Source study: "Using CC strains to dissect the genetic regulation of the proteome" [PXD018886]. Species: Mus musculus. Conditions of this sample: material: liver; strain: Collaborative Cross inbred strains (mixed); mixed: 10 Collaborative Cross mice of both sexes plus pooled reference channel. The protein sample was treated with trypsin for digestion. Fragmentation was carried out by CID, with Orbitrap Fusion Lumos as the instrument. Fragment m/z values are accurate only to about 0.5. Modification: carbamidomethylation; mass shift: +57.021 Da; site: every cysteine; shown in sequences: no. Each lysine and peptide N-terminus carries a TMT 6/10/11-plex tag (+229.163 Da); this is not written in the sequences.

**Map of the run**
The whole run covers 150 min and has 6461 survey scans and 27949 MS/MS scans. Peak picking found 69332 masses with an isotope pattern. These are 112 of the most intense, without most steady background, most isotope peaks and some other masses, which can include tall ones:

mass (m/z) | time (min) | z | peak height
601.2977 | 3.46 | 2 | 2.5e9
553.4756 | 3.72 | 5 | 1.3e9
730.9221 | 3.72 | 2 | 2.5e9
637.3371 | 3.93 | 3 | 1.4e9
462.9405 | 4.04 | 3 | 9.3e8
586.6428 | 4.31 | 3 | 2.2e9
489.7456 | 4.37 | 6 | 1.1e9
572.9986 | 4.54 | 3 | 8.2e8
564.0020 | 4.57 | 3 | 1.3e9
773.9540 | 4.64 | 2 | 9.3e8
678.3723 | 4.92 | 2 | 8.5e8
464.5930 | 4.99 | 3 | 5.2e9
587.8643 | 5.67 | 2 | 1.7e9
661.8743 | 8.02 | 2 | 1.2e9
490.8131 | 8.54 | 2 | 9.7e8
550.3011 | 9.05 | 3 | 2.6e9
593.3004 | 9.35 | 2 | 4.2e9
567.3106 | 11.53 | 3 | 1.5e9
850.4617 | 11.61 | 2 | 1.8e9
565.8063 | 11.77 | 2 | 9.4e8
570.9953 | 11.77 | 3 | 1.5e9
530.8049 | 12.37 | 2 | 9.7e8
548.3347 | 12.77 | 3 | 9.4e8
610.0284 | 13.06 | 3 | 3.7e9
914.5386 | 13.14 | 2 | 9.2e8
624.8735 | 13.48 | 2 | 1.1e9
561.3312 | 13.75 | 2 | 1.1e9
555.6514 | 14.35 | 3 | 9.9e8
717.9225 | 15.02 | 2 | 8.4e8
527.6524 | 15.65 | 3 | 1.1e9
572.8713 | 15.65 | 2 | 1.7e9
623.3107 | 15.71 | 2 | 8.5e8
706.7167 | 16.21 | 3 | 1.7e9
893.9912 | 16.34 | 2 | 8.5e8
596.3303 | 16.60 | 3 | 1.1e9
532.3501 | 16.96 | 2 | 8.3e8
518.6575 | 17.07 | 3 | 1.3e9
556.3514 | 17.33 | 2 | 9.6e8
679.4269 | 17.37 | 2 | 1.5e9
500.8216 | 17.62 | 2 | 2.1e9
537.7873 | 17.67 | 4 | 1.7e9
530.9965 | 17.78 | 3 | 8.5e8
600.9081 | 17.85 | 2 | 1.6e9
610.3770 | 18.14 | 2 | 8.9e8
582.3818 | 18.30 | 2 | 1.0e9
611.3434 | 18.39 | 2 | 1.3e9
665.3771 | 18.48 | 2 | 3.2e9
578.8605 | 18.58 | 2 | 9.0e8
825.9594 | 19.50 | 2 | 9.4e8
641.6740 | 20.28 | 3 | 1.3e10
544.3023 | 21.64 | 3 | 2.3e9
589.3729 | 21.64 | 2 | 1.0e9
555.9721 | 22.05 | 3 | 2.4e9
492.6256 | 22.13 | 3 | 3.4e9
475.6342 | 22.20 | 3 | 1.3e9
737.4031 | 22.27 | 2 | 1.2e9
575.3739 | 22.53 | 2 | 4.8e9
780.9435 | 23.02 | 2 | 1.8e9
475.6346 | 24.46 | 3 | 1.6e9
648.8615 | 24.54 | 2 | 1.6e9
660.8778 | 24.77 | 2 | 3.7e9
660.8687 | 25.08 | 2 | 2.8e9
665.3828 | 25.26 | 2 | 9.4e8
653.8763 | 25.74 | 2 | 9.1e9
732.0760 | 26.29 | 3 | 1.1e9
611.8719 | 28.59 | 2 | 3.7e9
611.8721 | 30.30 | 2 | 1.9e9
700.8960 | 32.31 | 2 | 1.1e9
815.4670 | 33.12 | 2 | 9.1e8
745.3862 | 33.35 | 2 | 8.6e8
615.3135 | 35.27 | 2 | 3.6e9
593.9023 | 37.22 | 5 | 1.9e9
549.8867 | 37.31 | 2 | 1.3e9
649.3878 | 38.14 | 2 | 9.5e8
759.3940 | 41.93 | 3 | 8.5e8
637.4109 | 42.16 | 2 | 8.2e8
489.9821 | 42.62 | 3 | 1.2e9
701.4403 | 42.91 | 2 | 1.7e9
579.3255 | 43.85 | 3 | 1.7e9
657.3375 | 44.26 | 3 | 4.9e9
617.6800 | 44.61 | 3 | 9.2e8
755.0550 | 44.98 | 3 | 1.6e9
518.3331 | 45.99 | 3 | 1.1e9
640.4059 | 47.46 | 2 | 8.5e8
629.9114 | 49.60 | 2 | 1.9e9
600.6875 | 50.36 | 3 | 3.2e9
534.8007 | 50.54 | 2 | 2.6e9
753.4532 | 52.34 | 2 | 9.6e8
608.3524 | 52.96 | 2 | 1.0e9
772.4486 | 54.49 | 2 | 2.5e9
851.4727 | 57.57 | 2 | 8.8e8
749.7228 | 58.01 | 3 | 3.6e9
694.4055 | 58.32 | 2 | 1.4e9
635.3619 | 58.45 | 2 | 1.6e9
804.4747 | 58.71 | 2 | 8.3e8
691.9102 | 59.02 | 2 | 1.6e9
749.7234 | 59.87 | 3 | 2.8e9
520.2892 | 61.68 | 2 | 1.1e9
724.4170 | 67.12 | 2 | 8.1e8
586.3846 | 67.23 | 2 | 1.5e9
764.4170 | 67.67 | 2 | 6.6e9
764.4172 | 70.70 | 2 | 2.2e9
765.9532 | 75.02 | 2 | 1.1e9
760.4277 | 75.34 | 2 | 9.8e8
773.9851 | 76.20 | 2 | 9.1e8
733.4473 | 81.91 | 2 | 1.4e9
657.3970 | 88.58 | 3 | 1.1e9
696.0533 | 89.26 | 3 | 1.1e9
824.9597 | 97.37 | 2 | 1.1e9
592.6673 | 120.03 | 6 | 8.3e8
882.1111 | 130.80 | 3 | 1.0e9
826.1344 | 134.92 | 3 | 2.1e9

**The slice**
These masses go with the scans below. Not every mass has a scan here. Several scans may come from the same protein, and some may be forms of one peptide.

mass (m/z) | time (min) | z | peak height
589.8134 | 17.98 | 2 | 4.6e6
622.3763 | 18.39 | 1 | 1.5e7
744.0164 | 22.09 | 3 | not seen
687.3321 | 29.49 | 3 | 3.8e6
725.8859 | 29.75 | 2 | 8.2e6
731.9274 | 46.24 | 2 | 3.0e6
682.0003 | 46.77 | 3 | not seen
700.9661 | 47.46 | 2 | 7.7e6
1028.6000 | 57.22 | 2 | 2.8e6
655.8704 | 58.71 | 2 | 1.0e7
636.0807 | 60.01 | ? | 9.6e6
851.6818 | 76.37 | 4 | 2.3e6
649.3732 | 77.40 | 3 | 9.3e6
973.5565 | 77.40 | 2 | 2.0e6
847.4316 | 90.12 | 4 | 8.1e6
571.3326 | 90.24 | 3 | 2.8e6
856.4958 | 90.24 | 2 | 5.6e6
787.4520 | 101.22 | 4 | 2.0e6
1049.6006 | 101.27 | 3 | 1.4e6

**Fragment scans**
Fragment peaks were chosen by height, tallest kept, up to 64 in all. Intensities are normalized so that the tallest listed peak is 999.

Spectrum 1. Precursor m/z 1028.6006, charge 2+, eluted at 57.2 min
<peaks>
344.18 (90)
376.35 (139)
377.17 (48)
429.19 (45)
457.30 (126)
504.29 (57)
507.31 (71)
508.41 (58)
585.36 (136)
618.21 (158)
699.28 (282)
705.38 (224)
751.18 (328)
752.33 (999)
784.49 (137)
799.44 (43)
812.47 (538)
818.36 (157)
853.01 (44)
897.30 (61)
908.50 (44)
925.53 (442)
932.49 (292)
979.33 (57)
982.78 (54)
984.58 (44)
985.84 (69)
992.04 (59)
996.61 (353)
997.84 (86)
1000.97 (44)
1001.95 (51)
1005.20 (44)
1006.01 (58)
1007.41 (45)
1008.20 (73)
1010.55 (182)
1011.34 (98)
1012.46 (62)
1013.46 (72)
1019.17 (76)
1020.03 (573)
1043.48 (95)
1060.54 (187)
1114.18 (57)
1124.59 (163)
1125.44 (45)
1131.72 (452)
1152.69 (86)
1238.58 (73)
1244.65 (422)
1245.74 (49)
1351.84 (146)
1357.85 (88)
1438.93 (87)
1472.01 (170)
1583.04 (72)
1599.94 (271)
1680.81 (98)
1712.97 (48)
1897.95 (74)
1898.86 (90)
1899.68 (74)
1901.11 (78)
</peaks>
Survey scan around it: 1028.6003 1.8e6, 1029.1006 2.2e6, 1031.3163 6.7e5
Explained peaks: y1 = 376.35; y2 = 504.29; y4 = 618.21; y5 = 705.38; y6 = 818.36; y7 = 932.49; y8 = 1060.54; y9 = 1131.72; y10 = 1244.65; y11 = 1357.85; y12 = 1472.01; y13 = 1599.94; y14 = 1712.97; b1 = 344.18; b2 = 457.30; b3 = 585.36; b4 = 699.28; b5 = 812.47; b6 = 925.53; b7 = 996.61; b8 = 1124.59; b9 = 1238.58; b10 = 1351.84; b11 = 1438.93; b14 = 1680.81; y8-NH3 = 1043.48; b6-NH3 = 908.50; a2 = 429.19; a5 = 784.49; p-H2O²⁺ = 1020.03; y1 13C = 377.17; b8 13C = 1125.44; y10 13C = 1245.74
Hits:
- NIQNILAQNLSGGQK: 99%
Source protein: ABC-type organic anion transporter ABCA8B (Abca8b, Q8K440)

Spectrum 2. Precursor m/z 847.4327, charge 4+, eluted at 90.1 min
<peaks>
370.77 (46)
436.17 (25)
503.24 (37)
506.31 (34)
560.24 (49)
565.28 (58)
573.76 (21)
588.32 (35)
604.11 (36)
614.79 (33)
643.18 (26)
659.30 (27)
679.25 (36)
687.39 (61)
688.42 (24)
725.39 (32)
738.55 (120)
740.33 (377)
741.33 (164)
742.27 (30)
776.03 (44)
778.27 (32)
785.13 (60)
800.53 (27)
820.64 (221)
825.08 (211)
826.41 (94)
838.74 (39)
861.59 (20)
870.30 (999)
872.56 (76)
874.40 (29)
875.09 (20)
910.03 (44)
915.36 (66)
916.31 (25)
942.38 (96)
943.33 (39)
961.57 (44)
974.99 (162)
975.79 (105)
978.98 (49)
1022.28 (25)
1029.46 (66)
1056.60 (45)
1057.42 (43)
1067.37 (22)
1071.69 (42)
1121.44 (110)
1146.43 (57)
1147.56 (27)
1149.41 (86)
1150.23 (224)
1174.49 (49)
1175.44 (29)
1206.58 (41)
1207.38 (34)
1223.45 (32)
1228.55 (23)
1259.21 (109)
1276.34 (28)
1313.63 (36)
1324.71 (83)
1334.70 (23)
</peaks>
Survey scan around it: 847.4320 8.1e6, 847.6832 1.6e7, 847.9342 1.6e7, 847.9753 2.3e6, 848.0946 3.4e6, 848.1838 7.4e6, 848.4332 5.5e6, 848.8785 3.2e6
Explained peaks: y4 = 506.31; y5 = 643.18; y6 = 740.33; y7²⁺ = 436.17; y8 = 942.38; y10 = 1146.43; y15²⁺ = 874.40; y20³⁺ = 738.55; b4 = 588.32; b5 = 687.39; b6 = 800.53; b7 = 915.36; b10 = 1174.49; b15²⁺ = 820.64; b16²⁺ = 870.30; b18²⁺ = 974.99; b19²⁺ = 1056.60; b20²⁺ = 1121.44; b21²⁺ = 1149.41; a4 = 560.24; a5 = 659.30; y14²⁺ or y23³⁺ = 825.08; b5 13C = 688.42; y6 13C = 741.33; b7 13C = 916.31; y8 13C = 943.33; y10 13C = 1147.56; b10 13C = 1175.44
Hits:
- TTGVVLDSGDGVTHAVPIYEGFAMPHSIMR: 99%
Source protein: Alpha-centractin (Actr1a, P61164) (or a close relative)

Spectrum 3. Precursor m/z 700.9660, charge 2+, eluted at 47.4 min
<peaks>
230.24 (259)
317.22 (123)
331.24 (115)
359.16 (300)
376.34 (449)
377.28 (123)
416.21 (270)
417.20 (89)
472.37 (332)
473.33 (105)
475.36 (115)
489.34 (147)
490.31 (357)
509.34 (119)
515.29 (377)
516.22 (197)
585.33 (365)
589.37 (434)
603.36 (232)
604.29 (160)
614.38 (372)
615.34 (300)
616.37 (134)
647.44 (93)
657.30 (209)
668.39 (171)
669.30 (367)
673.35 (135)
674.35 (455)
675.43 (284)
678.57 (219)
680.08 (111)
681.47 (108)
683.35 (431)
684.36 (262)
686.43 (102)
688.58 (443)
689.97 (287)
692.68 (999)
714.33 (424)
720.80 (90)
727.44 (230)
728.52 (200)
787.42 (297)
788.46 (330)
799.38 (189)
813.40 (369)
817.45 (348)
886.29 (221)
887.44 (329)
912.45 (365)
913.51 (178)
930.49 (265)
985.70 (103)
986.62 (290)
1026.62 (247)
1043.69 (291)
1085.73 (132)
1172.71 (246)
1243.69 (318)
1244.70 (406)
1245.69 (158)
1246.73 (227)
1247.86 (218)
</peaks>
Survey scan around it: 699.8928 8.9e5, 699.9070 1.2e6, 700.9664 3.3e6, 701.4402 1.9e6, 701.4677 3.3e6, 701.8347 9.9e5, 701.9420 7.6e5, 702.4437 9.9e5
Explained peaks: y1 = 376.34; y2 = 489.34; y3 = 603.36; y4 = 674.35; y5 = 787.42; y7 = 985.70; b1 = 317.22; b2 = 416.21; b3 = 515.29; b4 = 614.38; b5 = 727.44; b7 = 912.45; y1-NH3 = 359.16; y3-H2O = 585.33; y1 13C = 377.28; b2 13C = 417.20; b7 13C = 913.51
Hits:
- SVVVLANIK: 99%
Source protein: Acetyl-CoA acetyltransferase, mitochondrial (Acat1, Q8QZT1)

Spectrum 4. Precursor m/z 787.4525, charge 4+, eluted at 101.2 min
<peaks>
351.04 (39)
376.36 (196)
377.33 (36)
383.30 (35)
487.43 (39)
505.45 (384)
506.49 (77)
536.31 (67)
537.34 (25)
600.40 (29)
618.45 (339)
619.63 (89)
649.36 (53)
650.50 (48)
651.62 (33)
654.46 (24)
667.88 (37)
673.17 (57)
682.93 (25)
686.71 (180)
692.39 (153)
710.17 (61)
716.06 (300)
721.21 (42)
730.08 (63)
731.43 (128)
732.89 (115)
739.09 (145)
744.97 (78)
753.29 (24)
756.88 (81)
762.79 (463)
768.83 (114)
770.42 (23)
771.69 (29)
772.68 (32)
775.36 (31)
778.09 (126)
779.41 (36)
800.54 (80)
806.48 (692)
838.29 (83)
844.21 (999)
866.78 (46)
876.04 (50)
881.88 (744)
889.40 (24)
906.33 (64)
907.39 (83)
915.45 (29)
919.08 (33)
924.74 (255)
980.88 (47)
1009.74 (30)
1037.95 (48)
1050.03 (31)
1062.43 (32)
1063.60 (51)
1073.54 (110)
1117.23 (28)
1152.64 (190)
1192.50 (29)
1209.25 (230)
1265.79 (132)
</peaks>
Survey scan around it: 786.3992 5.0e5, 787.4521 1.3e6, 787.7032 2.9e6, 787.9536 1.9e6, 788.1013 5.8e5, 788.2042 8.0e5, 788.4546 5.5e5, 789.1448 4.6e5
Explained peaks: y1 = 376.36; y2 = 505.45; y3 = 618.45; y4 = 731.43; b9²⁺ = 686.71; b10²⁺ = 730.08; b12²⁺ = 866.78; y3-H2O = 600.40; y8 or b18²⁺ = 1073.54; y1 13C = 377.33; y2 13C = 506.49; y3 13C = 619.63
Hits:
- LKPGEFGLASICNGGGGASALLIEK: 99%
Source protein: Acetyl-CoA acetyltransferase, mitochondrial (Acat1, Q8QZT1)

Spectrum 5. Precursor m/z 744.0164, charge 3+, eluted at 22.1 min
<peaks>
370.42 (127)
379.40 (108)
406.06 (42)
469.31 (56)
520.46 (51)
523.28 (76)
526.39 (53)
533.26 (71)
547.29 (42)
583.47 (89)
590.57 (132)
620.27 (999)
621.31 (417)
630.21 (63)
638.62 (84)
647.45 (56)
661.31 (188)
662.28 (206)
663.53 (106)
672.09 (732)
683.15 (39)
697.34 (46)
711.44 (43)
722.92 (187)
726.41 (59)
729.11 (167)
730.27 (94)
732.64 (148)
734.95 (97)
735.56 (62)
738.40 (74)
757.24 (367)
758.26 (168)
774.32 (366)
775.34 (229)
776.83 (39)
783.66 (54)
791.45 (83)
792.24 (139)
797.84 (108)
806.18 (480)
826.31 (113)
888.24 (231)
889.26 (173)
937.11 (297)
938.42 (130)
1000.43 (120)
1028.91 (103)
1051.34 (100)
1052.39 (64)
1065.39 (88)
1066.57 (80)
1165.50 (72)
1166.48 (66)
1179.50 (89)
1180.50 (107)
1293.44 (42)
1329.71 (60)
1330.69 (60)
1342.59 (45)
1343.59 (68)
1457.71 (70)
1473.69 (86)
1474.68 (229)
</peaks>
Explained peaks: y4 = 523.28; y5 = 620.27; y6 = 757.24; y6²⁺ = 379.40; y7 = 888.24; y8 = 1051.34; y8²⁺ = 526.39; y9 = 1165.50; y9²⁺ = 583.47; y10 = 1293.44; y10²⁺ = 647.45; y11²⁺ = 729.11; b3 = 533.26; b4 = 661.31; b5 = 774.32; b7 = 1065.39; b8 = 1179.50; b8²⁺ = 590.57; b9 = 1342.59; b9²⁺ = 672.09; b10 = 1473.69; b11²⁺ = 806.18; b14²⁺ = 1000.43; b15²⁺ = 1028.91; y5 13C = 621.31; y6 13C = 758.26; b5 13C = 775.34; y8 13C = 1052.39; y9 13C = 1166.48
Hits:
- DGMQLYQNYMHPYQGR: 99%
Source protein: Growth factor receptor-bound protein 14 (Grb14, Q9JLM9)

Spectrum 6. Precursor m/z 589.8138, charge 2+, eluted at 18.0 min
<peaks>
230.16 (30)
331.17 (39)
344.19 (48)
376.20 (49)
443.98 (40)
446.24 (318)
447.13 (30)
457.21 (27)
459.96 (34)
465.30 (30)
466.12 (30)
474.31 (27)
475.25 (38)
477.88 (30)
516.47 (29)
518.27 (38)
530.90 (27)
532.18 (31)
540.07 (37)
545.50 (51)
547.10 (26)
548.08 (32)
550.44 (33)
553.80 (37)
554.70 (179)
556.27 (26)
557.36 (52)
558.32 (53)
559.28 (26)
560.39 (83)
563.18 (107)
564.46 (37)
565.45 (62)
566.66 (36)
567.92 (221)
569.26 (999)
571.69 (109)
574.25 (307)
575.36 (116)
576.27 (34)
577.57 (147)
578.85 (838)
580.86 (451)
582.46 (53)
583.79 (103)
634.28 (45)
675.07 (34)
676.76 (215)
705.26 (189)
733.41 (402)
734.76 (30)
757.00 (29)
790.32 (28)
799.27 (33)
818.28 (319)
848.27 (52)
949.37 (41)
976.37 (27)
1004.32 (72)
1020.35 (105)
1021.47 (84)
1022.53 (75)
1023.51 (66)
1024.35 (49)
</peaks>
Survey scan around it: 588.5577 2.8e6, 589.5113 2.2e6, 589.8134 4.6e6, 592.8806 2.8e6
Explained peaks: y3 = 474.31; y6 = 733.41; y7 = 848.27; b1 = 331.17; b2 = 446.24; b4 = 634.28; b5 = 705.26; b6 = 818.28; b7 = 1004.32; y2-NH3 = 344.19; y3-NH3 = 457.21; a3 = 475.25; p-H2O²⁺ = 580.86; b2 13C = 447.13
Hits:
- TDGMALWR: 99%
Source protein: ABC-type organic anion transporter ABCA8B (Abca8b, Q8K440)

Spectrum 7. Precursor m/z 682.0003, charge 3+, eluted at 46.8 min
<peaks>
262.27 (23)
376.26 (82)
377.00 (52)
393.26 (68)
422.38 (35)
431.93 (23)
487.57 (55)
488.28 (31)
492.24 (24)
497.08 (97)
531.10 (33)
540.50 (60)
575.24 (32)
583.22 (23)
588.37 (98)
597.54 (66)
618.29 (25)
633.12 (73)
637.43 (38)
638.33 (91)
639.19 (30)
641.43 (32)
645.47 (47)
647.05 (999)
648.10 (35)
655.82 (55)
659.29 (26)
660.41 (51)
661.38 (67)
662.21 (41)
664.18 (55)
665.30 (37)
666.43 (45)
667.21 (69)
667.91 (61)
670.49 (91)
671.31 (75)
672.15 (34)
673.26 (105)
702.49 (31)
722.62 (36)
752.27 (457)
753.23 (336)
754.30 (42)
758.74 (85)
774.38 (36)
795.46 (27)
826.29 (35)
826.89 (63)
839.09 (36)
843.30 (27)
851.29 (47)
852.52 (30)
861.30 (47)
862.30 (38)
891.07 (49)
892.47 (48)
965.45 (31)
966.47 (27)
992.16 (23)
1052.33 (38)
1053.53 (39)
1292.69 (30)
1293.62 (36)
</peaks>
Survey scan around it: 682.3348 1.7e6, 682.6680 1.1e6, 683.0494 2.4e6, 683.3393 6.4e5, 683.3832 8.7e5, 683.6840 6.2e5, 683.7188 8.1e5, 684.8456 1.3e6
Explained peaks: y2 = 262.27; y3 = 393.26; y4 = 492.24; y6 = 752.27; y8 = 965.45; b5 = 645.47; b6 = 774.38; b8²⁺ = 497.08; b9²⁺ = 540.50; b11 = 1292.69; b11²⁺ = 647.05; y3-NH3 = 376.26; y5-H2O = 637.43; b10-H2O²⁺ = 588.37
Hits:
- VAGGMESMSNVPYVMSR: 99%
Source protein: Acetyl-CoA acetyltransferase, mitochondrial (Acat1, Q8QZT1)

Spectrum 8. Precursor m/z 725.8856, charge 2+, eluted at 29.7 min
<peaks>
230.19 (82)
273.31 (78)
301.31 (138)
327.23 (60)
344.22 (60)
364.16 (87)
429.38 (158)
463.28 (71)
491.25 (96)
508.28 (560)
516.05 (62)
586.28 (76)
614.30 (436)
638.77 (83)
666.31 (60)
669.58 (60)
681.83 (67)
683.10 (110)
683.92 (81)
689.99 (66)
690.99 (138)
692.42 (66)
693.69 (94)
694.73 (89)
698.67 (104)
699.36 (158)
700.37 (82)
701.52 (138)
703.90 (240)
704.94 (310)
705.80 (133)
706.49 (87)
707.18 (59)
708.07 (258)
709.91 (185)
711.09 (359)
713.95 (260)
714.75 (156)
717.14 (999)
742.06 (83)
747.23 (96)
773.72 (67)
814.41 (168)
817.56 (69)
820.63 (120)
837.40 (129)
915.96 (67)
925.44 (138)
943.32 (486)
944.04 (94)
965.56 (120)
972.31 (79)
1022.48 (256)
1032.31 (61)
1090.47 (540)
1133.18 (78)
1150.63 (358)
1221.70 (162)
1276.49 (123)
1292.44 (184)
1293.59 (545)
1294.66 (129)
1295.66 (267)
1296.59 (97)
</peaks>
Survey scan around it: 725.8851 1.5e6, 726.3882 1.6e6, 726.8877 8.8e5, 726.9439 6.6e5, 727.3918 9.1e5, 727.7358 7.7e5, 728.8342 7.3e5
Explained peaks: y3 = 508.28; y6 = 837.40; y7 = 965.56; y8 = 1022.48; y9 = 1150.63; b1 = 301.31; b2 = 429.38; b4 = 614.30; b6 = 814.41; b7 = 943.32; b8 = 1090.47; b9 = 1276.49; y2-NH3 = 344.22; y3-NH3 = 491.25; y5-NH3 = 707.18; b7-H2O = 925.44; a1 = 273.31; a4 = 586.28; p-H2O²⁺ = 717.14
Hits:
- AQGQLSEFWR: 99%
Source protein: Cathepsin E (Ctse, P70269)

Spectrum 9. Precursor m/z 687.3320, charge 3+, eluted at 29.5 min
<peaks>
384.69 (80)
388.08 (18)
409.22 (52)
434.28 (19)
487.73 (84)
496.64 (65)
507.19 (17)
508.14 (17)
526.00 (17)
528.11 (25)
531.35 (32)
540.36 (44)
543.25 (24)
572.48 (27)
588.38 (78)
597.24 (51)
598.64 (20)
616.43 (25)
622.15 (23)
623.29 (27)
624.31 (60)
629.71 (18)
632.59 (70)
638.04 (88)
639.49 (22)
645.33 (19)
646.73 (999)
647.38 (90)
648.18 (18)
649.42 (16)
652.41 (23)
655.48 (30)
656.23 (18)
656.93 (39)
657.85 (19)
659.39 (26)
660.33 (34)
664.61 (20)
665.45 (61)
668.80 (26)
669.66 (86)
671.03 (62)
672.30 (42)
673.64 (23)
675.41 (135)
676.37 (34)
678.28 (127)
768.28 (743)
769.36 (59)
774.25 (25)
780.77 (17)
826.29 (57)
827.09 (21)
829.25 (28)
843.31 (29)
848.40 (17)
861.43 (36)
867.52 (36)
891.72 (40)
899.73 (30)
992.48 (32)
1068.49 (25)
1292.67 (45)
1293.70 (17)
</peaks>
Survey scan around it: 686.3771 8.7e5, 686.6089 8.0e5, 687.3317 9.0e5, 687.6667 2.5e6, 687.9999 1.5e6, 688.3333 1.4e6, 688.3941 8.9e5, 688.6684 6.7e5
Relative to scan 7, the neutral mass is about 16.00 Da heavier. Shared peaks include that scan's b9²⁺, b11 and b11²⁺. Moved by the same mass: that scan's y3 to 409.22, y6 to 768.28.
Explained peaks: y3 = 409.22; y6 = 768.28; y6²⁺ = 384.69; y7 = 867.52; y9 = 1068.49; b7 = 861.43; b8 = 992.48; b9²⁺ = 540.36; b10²⁺ = 597.24; b11 = 1292.67; b11²⁺ = 646.73; b8-H2O²⁺ = 487.73; b11-H2O²⁺ = 638.04; y6 13C = 769.36; b11 13C = 1293.70
Hits:
- VAGGMESMSNVPYVM[Oxidation]SR: 99%
Source protein: Acetyl-CoA acetyltransferase, mitochondrial (Acat1, Q8QZT1)

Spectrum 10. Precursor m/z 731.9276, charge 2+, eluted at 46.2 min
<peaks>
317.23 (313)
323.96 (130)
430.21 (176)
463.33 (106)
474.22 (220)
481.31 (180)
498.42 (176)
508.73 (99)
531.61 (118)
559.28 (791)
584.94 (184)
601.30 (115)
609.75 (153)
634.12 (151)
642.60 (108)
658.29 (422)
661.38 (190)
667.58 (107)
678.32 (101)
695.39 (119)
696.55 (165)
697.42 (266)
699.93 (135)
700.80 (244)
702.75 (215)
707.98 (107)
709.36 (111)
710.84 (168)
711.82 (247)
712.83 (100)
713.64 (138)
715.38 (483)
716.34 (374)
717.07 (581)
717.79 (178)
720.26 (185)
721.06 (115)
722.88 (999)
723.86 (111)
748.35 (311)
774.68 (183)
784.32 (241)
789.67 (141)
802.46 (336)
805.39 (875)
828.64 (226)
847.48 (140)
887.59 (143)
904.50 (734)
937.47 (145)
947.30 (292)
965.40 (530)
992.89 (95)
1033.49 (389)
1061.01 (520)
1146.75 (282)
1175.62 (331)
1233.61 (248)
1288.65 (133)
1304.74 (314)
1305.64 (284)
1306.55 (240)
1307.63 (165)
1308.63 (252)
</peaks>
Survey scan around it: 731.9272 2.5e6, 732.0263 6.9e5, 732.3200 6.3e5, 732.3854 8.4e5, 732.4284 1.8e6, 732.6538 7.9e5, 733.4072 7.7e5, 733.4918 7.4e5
Explained peaks: y4 = 498.42; y5 = 661.38; y6 = 748.35; y7 = 805.39; y8 = 904.50; y9 = 1033.49; y10 = 1146.75; b1 = 317.23; b2 = 430.21; b3 = 559.28; b4 = 658.29; b5 = 715.38; b6 = 802.46; b7 = 965.40; b9 = 1175.62; b10 = 1288.65; y4-NH3 = 481.31; b5-H2O = 697.42; b6-H2O = 784.32; a7 = 937.47; p-H2O²⁺ = 722.88
Hits:
- SLEVGSYPILR: 99%
Source protein: DDB1- and CUL4-associated factor 10 (Dcaf10, A2AKB9)

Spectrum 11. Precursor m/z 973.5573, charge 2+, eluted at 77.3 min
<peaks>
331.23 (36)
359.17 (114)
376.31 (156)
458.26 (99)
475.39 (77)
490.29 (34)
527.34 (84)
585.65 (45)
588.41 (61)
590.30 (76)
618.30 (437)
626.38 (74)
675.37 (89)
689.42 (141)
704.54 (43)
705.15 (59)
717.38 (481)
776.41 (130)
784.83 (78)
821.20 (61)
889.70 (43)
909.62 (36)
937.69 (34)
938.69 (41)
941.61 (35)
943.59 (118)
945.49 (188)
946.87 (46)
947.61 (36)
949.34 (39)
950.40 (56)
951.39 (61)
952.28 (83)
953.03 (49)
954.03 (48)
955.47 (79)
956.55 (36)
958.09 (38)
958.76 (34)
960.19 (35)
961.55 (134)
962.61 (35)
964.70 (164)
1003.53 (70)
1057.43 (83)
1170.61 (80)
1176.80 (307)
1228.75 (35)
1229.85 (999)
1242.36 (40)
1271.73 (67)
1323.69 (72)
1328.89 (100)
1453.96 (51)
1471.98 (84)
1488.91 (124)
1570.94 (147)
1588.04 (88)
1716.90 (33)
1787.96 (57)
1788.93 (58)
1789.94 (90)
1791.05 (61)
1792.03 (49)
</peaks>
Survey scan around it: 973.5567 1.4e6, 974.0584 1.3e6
Explained peaks: y1 = 376.31; y2 = 475.39; y3 = 588.41; y4 = 675.37; y5 = 776.41; y6 = 889.70; y7 = 1003.53; y9 = 1229.85; y10 = 1328.89; y11 = 1488.91; y12 = 1588.04; b1 = 359.17; b2 = 458.26; b3 = 618.30; b4 = 717.38; b6 = 943.59; b7 = 1057.43; b8 = 1170.61; b9 = 1271.73; b11 = 1471.98; b12 = 1570.94; b11-H2O = 1453.96; a1 = 331.23; a3 = 590.30; a4 = 689.42; p-H2O²⁺ = 964.70
Hits:
- EVCVPENITSLVK: 99%
Source protein: ABC-type organic anion transporter ABCA8B (Abca8b, Q8K440)

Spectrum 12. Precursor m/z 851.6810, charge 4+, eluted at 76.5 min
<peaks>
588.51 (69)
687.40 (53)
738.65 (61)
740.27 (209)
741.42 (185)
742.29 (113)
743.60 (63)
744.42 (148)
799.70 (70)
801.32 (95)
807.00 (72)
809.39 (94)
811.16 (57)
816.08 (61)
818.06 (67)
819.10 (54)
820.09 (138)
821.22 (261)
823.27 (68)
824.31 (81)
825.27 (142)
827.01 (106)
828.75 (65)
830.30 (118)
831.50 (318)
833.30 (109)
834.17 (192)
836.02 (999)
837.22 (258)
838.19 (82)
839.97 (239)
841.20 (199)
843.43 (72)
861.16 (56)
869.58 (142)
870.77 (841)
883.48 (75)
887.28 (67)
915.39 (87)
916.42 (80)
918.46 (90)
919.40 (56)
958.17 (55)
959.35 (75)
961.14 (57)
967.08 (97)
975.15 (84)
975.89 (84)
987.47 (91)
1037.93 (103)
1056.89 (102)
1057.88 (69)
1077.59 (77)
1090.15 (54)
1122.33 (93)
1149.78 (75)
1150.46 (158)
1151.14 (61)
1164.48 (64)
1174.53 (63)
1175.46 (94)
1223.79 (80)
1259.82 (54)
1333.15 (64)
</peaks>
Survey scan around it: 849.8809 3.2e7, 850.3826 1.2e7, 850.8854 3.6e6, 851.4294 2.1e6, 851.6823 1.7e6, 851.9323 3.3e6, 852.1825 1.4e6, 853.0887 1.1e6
Explained peaks: y6 = 740.27; y7 = 887.28; y22³⁺ = 801.32; y23³⁺ = 830.30; b5 = 687.40; b7 = 915.39; b10 = 1174.53; b18²⁺ = 975.15; b19²⁺ = 1056.89; b21²⁺ = 1149.78
Hits:
- TTGVVLDSGDGVTHAVPIYEGFAM[Oxidation]PHSIMR picked at isotope +1: 85%
Source protein: Alpha-centractin (Actr1a, P61164) (or a close relative)

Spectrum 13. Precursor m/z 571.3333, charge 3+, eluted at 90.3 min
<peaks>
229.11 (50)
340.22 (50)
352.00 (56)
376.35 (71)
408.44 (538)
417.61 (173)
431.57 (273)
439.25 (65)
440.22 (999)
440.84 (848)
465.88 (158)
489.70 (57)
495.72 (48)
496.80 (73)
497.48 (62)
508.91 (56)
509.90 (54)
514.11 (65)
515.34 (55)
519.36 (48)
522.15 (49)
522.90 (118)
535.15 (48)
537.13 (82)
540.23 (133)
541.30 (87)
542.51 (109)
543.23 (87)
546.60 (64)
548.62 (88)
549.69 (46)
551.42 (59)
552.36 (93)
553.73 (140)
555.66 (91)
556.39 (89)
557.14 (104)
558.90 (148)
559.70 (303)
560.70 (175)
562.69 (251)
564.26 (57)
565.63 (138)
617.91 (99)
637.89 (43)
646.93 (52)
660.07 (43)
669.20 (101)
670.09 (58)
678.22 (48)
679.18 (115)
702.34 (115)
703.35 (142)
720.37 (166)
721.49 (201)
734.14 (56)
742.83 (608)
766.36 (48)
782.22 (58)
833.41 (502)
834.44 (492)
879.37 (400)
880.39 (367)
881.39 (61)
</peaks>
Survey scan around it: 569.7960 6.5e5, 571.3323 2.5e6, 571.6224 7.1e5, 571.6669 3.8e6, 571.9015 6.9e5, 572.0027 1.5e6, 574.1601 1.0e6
Explained peaks: y3 = 439.25; y4 = 540.23; y5 = 669.20; y6 = 782.22; y7 = 879.37; y7²⁺ = 440.22; y8²⁺ = 496.80; b4 = 720.37; b5 = 833.41; b6²⁺ = 465.88; b4-H2O = 702.34; p-H2O³⁺ = 565.63; y5 13C = 670.09
Hits:
- LLYTLPLETTYR: 99%
Source protein: ABC-type organic anion transporter ABCA8B (Abca8b, Q8K440)

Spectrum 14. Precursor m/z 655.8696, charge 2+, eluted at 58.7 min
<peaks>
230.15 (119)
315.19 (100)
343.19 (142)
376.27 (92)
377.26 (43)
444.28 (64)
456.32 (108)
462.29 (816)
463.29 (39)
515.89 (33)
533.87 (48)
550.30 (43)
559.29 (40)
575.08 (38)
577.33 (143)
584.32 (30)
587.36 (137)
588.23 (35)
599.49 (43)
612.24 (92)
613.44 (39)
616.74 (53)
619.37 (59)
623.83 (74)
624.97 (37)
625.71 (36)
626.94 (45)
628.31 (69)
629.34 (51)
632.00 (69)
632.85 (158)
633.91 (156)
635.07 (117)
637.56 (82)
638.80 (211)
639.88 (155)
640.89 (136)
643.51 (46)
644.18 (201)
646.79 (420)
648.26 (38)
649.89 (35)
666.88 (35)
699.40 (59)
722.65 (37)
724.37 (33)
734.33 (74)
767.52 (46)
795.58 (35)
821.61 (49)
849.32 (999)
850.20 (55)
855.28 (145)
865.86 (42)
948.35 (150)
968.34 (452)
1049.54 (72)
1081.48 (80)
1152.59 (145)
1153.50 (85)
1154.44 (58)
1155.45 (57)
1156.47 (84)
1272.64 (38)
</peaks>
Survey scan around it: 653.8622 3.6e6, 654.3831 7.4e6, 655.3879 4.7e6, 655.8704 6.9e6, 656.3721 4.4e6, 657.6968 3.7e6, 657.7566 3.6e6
Explained peaks: y4 = 462.29; y5 = 577.33; y6 = 724.37; y7 = 855.28; y8 = 968.34; b1 = 343.19; b2 = 456.32; b3 = 587.36; b4 = 734.33; b5 = 849.32; b6 = 948.35; b7 = 1049.54; y4-H2O = 444.28; a1 = 315.19; p-H2O²⁺ = 646.79; y4 13C = 463.29; b3 13C = 588.23; b5 13C = 850.20
Hits:
- IIMFDVTSR: 99%
Source protein: GTP-binding nuclear protein Ran, testis-specific isoform (Rasl2-9, Q61820) (or a close relative)

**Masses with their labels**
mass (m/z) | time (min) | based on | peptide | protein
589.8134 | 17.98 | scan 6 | TDGMALWR | Abca8b
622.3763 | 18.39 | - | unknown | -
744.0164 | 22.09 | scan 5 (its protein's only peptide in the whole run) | DGMQLYQNYMHPYQGR | Grb14 (rests on one peptide)
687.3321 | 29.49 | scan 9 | VAGGMESMSNVPYVM[Oxidation]SR | Acat1
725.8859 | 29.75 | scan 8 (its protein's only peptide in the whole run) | AQGQLSEFWR | Ctse (rests on one peptide)
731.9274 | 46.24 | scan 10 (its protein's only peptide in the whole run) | SLEVGSYPILR | Dcaf10 (rests on one peptide)
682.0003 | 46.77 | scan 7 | VAGGMESMSNVPYVMSR | Acat1
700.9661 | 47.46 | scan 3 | SVVVLANIK | Acat1
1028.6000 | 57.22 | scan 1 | NIQNILAQNLSGGQK | Abca8b
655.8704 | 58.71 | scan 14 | IIMFDVTSR | Rasl2-9 (or a close relative)
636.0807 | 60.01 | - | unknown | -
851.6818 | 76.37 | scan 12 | TTGVVLDSGDGVTHAVPIYEGFAM[Oxidation]PHSIMR picked at isotope +1 | Actr1a (or a close relative)
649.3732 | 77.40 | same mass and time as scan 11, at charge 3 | EVCVPENITSLVK | Abca8b
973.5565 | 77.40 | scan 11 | EVCVPENITSLVK | Abca8b
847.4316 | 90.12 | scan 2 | TTGVVLDSGDGVTHAVPIYEGFAMPHSIMR | Actr1a (or a close relative)
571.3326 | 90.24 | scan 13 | LLYTLPLETTYR | Abca8b
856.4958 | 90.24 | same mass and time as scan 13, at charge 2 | LLYTLPLETTYR | Abca8b
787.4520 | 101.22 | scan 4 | LKPGEFGLASICNGGGGASALLIEK | Acat1
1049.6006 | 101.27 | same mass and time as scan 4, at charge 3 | LKPGEFGLASICNGGGGASALLIEK | Acat1

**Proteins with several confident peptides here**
- Scans 1, 6, 11 and 13: 4 peptides of ABC-type organic anion transporter ABCA8B (Abca8b, Q8K440). These scans cover residues 607-621, 717-729, 745-756 and 833-840 of its 1620 residues.
- Scans 3, 4, 7 and 9: 3 peptides of Acetyl-CoA acetyltransferase, mitochondrial (Acat1, Q8QZT1). These scans cover residues 146-162, 354-362 and 399-423 of its 424 residues.